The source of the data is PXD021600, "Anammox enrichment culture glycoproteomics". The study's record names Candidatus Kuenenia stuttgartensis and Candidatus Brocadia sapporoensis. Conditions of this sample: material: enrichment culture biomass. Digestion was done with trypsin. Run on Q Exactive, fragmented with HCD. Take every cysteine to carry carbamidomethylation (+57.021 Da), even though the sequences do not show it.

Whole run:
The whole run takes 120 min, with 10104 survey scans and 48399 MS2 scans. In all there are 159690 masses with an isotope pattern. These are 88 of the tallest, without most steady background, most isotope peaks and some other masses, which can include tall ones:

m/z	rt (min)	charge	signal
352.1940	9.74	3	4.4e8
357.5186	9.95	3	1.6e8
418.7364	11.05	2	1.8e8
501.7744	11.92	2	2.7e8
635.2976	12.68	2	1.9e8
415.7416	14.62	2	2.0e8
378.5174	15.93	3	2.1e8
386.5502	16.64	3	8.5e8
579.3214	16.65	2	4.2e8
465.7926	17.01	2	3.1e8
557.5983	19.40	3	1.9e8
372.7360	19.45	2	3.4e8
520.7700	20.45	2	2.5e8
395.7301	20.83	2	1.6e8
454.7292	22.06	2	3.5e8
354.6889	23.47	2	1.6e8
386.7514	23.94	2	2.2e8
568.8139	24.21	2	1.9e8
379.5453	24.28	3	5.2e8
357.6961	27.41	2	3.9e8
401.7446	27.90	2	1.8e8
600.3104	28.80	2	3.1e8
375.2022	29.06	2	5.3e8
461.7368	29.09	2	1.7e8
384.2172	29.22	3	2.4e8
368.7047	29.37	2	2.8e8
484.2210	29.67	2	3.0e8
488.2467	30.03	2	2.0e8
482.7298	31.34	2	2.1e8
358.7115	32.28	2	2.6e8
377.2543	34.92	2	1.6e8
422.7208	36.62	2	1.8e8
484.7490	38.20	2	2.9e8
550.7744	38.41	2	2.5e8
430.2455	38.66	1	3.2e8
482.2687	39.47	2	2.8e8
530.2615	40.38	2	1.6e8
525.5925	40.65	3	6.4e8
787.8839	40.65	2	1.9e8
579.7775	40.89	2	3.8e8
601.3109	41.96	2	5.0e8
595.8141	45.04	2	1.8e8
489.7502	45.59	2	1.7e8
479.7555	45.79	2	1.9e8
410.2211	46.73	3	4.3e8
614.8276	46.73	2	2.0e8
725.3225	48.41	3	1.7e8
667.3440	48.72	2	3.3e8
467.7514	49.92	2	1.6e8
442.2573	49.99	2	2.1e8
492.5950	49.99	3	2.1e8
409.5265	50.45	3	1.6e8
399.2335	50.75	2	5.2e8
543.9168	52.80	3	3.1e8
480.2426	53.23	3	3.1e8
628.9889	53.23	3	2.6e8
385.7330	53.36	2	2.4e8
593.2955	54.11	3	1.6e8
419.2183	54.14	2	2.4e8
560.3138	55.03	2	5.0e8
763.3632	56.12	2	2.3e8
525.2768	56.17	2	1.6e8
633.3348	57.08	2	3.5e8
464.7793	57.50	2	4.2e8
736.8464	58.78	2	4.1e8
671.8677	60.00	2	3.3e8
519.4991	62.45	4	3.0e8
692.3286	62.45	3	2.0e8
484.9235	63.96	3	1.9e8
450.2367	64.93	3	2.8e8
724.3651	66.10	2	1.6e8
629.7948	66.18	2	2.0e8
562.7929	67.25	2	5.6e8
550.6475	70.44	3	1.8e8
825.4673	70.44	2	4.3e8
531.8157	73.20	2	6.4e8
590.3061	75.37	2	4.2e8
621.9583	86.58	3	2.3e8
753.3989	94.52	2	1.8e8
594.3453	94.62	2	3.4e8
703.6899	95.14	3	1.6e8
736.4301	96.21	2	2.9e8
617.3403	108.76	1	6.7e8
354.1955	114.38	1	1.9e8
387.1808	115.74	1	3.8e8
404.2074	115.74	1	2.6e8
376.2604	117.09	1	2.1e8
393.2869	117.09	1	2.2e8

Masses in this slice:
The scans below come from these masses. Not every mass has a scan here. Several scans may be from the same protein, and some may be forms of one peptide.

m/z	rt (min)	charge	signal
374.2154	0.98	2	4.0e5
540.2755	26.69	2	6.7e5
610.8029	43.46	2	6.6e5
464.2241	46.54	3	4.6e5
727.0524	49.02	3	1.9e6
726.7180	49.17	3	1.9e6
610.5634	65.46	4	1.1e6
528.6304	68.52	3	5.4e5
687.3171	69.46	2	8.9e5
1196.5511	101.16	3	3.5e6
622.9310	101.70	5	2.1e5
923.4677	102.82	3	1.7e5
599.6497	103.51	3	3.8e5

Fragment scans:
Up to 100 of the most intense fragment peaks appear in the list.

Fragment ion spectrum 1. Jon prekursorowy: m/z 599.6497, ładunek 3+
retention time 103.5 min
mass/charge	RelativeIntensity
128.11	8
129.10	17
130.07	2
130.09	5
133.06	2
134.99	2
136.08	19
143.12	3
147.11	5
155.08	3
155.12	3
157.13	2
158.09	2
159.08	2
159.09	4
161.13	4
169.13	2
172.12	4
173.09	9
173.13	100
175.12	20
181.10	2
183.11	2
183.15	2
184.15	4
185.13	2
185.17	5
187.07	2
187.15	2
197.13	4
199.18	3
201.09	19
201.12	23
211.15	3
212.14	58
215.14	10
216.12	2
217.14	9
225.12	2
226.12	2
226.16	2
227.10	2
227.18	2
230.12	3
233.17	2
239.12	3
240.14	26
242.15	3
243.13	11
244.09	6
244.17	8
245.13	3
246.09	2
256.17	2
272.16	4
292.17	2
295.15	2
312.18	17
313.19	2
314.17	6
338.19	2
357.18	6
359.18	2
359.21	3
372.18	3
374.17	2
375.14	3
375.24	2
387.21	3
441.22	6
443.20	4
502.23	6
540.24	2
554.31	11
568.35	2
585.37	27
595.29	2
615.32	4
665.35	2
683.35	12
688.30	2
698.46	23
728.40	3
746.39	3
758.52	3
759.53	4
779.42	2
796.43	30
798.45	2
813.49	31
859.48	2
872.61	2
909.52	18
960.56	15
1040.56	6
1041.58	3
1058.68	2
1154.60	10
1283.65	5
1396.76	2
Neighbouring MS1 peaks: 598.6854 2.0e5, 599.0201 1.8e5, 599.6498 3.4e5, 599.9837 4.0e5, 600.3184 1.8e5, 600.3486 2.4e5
Marked peaks: 175.12: y1 +R, 312.18: y2 +H, 441.22: y3 +E, 554.31: y4 +L, 683.35: y5 +E, 796.43: y6 +L, 909.52: y7 +I, 1040.56: y8 +M, 1154.60: y9 +N, 1283.65: y10 +E, 201.12: b2 +SI, 272.16: b3 +A, 158.09: y1-NH3, 295.15: y2-NH3, 183.11: b2-H2O, 173.13: a2, 244.17: a3, 314.17: int IAE, 357.18: int LEN, 359.18: int NMI, 372.18: int ELE, 375.14: int ENM
Candidate peptides:
#1 SIAELENMILELEHR (firm)

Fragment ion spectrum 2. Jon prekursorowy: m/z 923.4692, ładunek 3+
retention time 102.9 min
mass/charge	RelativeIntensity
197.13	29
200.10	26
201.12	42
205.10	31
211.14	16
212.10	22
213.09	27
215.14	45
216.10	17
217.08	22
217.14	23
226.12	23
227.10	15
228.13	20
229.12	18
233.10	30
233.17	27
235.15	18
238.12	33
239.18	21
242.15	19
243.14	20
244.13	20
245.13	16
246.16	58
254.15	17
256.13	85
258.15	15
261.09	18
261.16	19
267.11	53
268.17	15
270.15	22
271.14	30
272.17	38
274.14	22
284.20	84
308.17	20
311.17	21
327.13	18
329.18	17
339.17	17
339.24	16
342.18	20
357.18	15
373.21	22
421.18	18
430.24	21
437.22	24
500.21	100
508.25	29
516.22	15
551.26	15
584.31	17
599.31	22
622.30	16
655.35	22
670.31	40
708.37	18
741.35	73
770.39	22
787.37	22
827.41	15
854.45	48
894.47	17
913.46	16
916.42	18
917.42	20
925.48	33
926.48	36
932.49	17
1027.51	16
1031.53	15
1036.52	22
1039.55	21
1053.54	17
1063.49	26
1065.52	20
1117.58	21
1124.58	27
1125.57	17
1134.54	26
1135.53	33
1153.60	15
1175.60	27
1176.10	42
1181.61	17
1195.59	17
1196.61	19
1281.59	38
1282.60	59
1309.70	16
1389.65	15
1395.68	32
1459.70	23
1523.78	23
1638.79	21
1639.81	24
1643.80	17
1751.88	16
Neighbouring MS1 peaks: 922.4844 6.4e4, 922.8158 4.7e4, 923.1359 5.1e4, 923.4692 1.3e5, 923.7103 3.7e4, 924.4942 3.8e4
Marked peaks: 500.21: y4, 670.31: y6 +GL, 741.35: y7 +A, 854.45: y8 +I, 925.48: y9 +A, 1053.54: y10 +Q, 1124.58: y11 +A, 1195.59: y12 +A, 1039.55: y21++, 1117.58: y23++ +GV, 274.14: b3 +ATT, 1459.70: b15, 1643.80: b17 +IA, 216.10: y2-H2O, 217.08: y2-NH3, 1036.52: y10-NH3, 256.13: b3-H2O, 516.22: b5-H2O, 913.46: b19-NH3++, 1125.57: b24-H2O++, 242.15: int AIG, 271.14: int AAQ, 308.17: int GLH, 342.18: int AAQA, 357.18: int DAIG, 437.22: int GLHE, 926.48: y9 iso1
Candidate peptides:
#1 ATTMEGVDAIGRGEAIAAQAIAGLHENT via the M+1 peak (good)

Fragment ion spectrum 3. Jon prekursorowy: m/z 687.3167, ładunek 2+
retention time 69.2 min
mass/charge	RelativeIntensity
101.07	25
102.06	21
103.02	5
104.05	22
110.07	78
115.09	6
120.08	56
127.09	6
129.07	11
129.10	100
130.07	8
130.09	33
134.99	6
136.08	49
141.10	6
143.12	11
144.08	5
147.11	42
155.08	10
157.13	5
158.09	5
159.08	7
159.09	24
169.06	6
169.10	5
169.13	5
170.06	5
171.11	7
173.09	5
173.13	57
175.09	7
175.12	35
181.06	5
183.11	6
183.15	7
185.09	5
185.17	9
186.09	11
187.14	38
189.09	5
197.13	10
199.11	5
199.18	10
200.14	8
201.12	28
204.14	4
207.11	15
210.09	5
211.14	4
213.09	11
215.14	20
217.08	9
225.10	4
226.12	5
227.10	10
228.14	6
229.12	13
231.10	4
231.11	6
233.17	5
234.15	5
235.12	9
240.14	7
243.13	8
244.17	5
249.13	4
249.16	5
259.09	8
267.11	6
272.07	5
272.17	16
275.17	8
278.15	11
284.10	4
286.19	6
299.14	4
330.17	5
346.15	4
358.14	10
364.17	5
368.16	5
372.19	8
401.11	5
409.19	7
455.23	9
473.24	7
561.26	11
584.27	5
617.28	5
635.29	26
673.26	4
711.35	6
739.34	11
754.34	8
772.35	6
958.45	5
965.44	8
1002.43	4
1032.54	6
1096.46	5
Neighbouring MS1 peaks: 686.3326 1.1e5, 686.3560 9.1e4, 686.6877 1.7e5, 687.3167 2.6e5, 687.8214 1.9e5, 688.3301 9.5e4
Marked peaks: 147.11: y1 +K, 278.15: y2 +M, 409.19: y3 +M, 635.29: y5 +PE, 772.35: y6 +H, 1002.43: y8 +TE, 372.19: b3 +[Gln->pyro-Glu]-QFL, 473.24: b4 +T, 739.34: b6 +EH, 965.44: b8 +PE, 129.10: y1-H2O, 130.09: y1-NH3, 617.28: y5-H2O, 754.34: y6-H2O, 455.23: b4-H2O, 584.27: b5-H2O, 231.11: a2, 711.35: a6, 346.15: int EHP-H2O, 358.14: int PEM, 364.17: int EHP, 368.16: int TEH, 101.07: imm. Q, 102.06: imm. E, 104.05: imm. M, 110.07: imm. H, 120.08: imm. F
Candidate peptides:
#1 [Gln->pyro-Glu]-QFLTEHPEMMK (firm)

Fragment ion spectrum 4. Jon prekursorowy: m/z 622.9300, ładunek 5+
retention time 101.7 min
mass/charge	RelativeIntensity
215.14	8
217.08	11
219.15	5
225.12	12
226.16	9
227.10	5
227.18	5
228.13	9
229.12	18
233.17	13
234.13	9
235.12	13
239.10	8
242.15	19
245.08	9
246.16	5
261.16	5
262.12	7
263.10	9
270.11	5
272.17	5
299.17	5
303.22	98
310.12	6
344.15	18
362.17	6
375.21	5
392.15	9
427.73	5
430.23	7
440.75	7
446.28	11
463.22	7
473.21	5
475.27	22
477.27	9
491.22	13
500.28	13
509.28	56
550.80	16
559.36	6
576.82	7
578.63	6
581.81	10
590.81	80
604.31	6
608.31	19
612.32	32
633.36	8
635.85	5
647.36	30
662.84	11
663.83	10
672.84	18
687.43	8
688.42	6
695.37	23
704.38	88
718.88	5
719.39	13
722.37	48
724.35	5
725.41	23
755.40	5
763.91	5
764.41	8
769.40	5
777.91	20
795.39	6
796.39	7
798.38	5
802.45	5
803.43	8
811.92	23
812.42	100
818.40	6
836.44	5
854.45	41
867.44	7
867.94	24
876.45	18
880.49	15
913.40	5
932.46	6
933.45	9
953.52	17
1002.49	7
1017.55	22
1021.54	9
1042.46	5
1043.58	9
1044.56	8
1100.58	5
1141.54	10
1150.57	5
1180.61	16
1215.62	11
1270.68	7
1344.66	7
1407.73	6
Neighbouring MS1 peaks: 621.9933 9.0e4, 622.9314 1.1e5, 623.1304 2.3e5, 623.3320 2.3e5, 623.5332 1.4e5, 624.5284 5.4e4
Marked peaks: 303.22: y2 +KR, 475.27: y4 +GD, 612.32: y5 +H, 725.41: y6 +L, 854.45: y7 +E, 427.73: y7++, 953.52: y8 +V, 477.27: y8++, 1100.58: y9 +F, 550.80: y9++, 1215.62: y10 +D, 608.31: y10++, 1344.66: y11 +E, 672.84: y11++, 722.37: y12++ +V, 235.12: b2 +HP, 1017.55: b9, 509.28: b9++, 1180.61: b10 +Y, 590.81: b10++, 647.36: b11++ +I, 1407.73: b12 +N, 704.38: b12++, 777.91: b13++ +F, 836.44: y7-H2O, 663.83: y11-H2O++, 500.28: b9-H2O++, 581.81: b10-H2O++, 695.37: b12-H2O++, 769.40: b13-NH3++, 217.08: int TD, 228.13: int IN, 229.12: int VE, 233.17: int FI-CO, 234.13: int NF-CO, 245.08: int ED, 261.16: int FI, 262.12: int NF, 263.10: int DF, 310.12: int HGD, 344.15: int VED, 362.17: int DFV, 375.21: int INF, 392.15: int EDF, 491.22: int VEDF
Candidate peptides:
#1 HPLRPLSTDYINFIVEDFVELHGDKR (firm)

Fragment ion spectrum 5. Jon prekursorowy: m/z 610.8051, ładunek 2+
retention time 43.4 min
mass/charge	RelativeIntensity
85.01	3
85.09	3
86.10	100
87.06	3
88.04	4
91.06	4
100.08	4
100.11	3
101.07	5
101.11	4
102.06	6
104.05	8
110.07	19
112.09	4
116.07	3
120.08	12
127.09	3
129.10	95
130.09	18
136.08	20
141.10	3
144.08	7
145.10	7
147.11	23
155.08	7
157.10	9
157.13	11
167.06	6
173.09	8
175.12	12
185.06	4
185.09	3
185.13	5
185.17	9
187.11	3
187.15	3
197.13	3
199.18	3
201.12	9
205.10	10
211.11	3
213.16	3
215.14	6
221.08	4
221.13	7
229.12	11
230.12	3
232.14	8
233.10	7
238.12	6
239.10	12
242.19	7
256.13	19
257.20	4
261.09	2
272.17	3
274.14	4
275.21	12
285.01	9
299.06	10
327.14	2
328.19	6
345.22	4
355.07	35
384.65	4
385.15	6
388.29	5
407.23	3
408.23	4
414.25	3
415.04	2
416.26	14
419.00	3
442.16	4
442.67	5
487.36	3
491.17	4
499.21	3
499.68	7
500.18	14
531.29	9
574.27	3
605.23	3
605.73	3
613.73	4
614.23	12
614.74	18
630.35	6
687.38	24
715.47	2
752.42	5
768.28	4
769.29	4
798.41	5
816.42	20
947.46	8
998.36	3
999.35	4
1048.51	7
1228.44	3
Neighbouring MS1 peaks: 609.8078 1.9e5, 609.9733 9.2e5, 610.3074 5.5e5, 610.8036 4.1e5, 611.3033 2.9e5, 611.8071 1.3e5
Marked peaks: 175.12: y1 +R, 232.14: y2 +G, 345.22: y3 +I, 416.26: y4 +A, 531.29: y5 +D, 630.35: y6 +V, 687.38: y7 +G, 816.42: y8 +E, 947.46: y9 +M, 1048.51: y10 +T, 173.09: b2 +AT, 274.14: b3 +T, 798.41: y8-H2O, 155.08: b2-H2O, 256.13: b3-H2O, 145.10: a2, 86.10: imm. L/I, 88.04: imm. D, 102.06: imm. E, 104.05: imm. M, 112.09: imm. R-NH3
Candidate peptides:
#1 ATTMEGVDAIGR (firm)

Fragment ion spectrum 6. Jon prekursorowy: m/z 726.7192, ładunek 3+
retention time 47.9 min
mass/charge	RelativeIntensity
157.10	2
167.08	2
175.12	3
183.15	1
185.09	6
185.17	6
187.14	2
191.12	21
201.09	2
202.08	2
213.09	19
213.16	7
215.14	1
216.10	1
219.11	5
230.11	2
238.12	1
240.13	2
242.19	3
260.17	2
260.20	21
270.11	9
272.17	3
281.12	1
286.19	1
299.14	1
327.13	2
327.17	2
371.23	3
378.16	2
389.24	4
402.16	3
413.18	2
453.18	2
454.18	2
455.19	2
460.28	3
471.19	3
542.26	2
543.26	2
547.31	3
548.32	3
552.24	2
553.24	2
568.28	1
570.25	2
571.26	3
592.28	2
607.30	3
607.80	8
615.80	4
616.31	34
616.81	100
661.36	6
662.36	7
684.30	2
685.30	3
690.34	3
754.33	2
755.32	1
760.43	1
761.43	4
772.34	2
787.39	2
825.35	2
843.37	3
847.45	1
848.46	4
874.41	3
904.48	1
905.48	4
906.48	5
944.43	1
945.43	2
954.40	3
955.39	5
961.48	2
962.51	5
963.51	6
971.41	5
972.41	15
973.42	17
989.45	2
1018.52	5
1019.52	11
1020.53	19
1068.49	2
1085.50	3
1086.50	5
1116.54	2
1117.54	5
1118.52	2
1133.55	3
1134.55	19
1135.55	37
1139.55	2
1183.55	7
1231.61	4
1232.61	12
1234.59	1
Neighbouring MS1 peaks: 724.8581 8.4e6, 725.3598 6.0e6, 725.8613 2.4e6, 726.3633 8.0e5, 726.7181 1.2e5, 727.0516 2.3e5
Marked peaks: 690.34: y6, 787.39: y7 +P, 874.41: y8 +S, 989.45: y9 +D, 1086.50: y10 +P, 1183.55: y11 +P, 592.28: y11++, 213.16: b2 +IV, 972.41: y9-NH3, 1068.49: y10-H2O, 185.17: a2, 973.42: y9-NH3 iso1
Candidate peptides:
#1 IVLPSAASQKPPDSPPESTEK (good)

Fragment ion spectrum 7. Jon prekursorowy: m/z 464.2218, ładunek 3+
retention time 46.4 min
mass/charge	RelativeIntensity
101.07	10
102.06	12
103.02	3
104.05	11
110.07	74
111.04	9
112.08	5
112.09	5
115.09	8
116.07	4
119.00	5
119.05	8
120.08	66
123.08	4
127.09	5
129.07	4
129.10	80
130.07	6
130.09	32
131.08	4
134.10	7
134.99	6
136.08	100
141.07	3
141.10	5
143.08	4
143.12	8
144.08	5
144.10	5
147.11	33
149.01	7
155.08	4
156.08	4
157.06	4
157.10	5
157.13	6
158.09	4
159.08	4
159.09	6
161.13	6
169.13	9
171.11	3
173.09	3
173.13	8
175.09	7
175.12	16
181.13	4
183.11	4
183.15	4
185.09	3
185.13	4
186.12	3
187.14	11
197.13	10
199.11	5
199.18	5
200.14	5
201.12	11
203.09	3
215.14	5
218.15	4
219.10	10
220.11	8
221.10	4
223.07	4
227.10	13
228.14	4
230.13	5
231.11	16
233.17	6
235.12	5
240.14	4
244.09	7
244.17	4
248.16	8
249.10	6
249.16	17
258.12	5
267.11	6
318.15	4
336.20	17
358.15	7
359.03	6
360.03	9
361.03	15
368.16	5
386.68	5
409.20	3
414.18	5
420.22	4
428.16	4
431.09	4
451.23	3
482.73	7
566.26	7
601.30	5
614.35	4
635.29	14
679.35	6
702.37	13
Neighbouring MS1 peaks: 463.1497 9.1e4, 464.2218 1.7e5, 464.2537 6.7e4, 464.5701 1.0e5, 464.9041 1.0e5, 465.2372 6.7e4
Against scan 3, this peptide measures about 17.02 Da heavier. Shared peaks include that scan's y1, y3 and y5.
Marked peaks: 147.11: y1 +K, 409.20: y3 +MM, 635.29: y5 +PE, 318.15: y5++, 386.68: y6++ +H, 129.10: y1-H2O, 130.09: y1-NH3, 258.12: b2-H2O, 601.30: b5-H2O, 482.73: b8-H2O++, 101.07: a1, 358.15: int PEM, 368.16: int TEH, 102.06: imm. E, 104.05: imm. M, 110.07: imm. H, 120.08: imm. F
Candidate peptides:
#1 QFLTEHPEMMK (good)

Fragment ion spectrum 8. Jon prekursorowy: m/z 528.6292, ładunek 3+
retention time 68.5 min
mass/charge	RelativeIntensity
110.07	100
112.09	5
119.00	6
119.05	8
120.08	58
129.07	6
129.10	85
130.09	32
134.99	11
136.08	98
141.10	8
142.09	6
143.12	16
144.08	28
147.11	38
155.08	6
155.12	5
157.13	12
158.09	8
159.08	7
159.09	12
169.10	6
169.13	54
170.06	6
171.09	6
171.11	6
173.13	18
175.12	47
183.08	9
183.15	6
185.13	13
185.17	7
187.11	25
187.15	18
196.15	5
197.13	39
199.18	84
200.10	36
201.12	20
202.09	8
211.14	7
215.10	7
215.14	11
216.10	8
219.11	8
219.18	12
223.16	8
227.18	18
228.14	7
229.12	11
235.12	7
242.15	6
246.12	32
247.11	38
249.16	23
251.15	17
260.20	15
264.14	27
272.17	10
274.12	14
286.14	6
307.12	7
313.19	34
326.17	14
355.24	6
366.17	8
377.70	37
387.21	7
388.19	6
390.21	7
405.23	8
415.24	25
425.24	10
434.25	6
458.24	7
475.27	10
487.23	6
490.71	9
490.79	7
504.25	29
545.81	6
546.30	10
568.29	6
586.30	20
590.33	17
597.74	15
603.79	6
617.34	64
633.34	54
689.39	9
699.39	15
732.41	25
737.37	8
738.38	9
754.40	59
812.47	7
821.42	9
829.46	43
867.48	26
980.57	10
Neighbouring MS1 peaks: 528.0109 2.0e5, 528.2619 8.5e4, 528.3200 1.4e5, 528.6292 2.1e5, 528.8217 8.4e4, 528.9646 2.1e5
Marked peaks: 175.12: y1 +R, 390.21: y3 +TN, 617.34: y5 +LN, 754.40: y6 +H, 377.70: y6++, 867.48: y7 +L, 434.25: y7++, 980.57: y8 +L, 490.79: y8++, 590.33: y10++ +AQ, 158.09: y1-NH3, 487.23: y4-NH3, 737.37: y6-NH3, 425.24: y7-H2O++, 545.81: y9-H2O++, 546.30: y9-NH3++, 274.12: b2-H2O, 387.21: b3-H2O, 388.19: b3-NH3, 458.24: b4-H2O, 586.30: b5-H2O, 699.39: b6-H2O, 812.47: b7-H2O, 475.27: b8-H2O++, 264.14: a2, 313.19: int IAQ, 355.24: int QLL, 110.07: imm. H, 112.09: imm. R-NH3, 136.08: imm. Y
Candidate peptides:
#1 QYIAQLLHLNTNR (firm)

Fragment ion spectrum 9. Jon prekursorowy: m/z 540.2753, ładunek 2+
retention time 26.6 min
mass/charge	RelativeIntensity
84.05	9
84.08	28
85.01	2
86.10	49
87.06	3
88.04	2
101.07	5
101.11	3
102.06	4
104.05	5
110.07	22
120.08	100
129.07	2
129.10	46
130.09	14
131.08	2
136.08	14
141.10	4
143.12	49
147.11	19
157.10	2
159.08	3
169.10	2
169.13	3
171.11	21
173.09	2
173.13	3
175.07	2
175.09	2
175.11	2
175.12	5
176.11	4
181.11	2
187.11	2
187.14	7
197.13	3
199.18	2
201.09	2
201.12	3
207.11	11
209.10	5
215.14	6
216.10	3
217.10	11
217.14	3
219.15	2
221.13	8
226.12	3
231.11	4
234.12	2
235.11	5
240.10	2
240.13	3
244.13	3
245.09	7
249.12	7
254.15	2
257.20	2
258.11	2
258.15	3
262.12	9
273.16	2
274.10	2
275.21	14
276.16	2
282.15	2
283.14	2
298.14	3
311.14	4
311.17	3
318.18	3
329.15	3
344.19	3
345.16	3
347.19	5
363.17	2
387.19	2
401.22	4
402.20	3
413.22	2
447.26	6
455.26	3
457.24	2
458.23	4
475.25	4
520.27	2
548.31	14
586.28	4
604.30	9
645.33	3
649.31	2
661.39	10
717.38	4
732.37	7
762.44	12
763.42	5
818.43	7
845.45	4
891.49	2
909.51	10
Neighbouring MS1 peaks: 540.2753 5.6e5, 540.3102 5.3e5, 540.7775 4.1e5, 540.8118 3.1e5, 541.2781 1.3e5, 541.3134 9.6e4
Marked peaks: 147.11: y1 +K, 276.16: y2 +E, 347.19: y3 +A, 475.25: y4 +Q, 604.30: y5 +E, 717.38: y6 +I, 818.43: y7 +T, 262.12: b2 +FN, 363.17: b3 +T, 129.10: y1-H2O, 130.09: y1-NH3, 258.15: y2-H2O, 457.24: y4-H2O, 458.23: y4-NH3, 586.28: y5-H2O, 245.09: b2-NH3, 345.16: b3-H2O, 234.12: a2, 311.14: int EQA-H2O, 329.15: int EQA, 84.05: imm. E-H2O, 84.08: imm. K-NH3, 86.10: imm. L/I, 87.06: imm. N, 101.07: imm. Q, 101.11: imm. K, 102.06: imm. E, 120.08: imm. F
Candidate peptides:
#1 FNTIEQAEK (firm)
Apparently also in the isolation window: AVFTITGDKK, charge 2, m/z 540.31; its peaks: 171.11: b2, 275.21: y2, 318.18: b3, 447.26: y4, 548.31: y5, 661.39: y6, 762.44: y7, 909.51: y8

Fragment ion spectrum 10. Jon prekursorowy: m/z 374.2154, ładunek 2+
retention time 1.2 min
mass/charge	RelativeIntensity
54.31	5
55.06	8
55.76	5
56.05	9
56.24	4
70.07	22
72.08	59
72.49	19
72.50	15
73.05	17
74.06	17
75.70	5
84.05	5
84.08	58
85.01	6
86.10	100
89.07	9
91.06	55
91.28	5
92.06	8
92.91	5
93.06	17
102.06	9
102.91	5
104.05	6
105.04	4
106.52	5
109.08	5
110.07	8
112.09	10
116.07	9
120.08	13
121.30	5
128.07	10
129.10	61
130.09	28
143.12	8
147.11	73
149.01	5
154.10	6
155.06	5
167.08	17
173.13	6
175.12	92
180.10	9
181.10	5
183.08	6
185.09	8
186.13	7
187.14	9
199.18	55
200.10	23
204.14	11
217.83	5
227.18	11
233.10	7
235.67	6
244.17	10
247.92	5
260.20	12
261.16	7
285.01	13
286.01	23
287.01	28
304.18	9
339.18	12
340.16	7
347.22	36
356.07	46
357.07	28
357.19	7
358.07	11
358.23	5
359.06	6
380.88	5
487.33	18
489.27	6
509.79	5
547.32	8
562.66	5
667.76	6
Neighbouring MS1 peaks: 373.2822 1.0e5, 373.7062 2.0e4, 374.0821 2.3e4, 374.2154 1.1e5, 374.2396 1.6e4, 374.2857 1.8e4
Marked peaks: nothing assigned
Candidate peptides: no reliable match

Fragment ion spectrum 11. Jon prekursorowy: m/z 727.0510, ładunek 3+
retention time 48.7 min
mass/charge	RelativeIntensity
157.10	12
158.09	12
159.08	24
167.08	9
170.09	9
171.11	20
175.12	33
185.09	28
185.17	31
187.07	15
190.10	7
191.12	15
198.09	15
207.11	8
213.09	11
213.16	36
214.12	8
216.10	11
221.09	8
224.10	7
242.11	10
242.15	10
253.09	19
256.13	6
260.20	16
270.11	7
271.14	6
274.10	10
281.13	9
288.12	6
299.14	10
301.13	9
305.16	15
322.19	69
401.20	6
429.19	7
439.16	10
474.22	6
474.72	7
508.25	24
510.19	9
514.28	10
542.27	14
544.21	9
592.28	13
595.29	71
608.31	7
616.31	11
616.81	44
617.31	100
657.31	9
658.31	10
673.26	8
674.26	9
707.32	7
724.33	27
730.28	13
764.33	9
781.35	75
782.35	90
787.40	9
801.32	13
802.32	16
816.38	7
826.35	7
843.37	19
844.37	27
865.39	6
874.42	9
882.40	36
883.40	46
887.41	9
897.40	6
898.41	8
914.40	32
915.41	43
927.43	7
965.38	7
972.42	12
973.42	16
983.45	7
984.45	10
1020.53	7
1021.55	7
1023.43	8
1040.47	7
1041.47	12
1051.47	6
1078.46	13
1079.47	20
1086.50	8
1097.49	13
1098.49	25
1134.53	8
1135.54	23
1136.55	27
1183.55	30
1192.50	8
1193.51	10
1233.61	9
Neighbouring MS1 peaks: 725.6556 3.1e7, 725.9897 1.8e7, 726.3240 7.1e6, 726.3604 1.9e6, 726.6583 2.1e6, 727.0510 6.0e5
Marked peaks: 874.42: y8, 1086.50: y10 +PD, 1183.55: y11 +P, 592.28: y11++, 213.16: b2 +IV, 972.42: y9-NH3, 185.17: a2, 973.42: y9-NH3 iso1
Candidate peptides:
#1 IVLPSAASQKPPDSPPESTEK via the M+1 peak (tentative)

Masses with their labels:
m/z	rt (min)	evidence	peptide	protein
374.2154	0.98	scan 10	unknown	-
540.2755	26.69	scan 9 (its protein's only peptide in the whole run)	FNTIEQAEK	Uncharacterized protein (Q1PX43) (rests on one peptide)
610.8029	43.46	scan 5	ATTMEGVDAIGR	ispF
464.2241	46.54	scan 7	QFLTEHPEMMK	recA
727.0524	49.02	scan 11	IVLPSAASQKPPDSPPESTEK via the M+1 peak (uncertain)	recA, if the peptide is right
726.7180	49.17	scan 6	IVLPSAASQKPPDSPPESTEK	recA
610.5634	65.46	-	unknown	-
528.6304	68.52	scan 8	QYIAQLLHLNTNR	ispF
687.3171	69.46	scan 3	[Gln->pyro-Glu]-QFLTEHPEMMK	recA
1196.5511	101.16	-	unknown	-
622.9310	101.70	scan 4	HPLRPLSTDYINFIVEDFVELHGDKR	accA
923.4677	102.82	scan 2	ATTMEGVDAIGRGEAIAAQAIAGLHENT via the M+1 peak	ispF
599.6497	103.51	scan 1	SIAELENMILELEHR	accA

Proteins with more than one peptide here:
- Scans 1 and 4: 2 peptides of Acetyl-coenzyme A carboxylase carboxyl transferase subunit alpha (accA, Q1PYS7, Kuenenia stuttgartiensis). These scans cover residues 10-24 and 72-97 of its 325 residues.
- Scans 2, 5 and 8: 3 peptides of 2-C-methyl-D-erythritol 2,4-cyclodiphosphate synthase (ispF, Q1Q1Q9, Kuenenia stuttgartiensis). These scans cover residues 114-126 and 131-158 of its 158 residues.
- Scans 3, 6 and 7: 2 peptides of Protein RecA (recA, Q1PYI7, Kuenenia stuttgartiensis). These scans cover residues 315-325 and 334-354 of its 364 residues. Scan 11 may belong here too.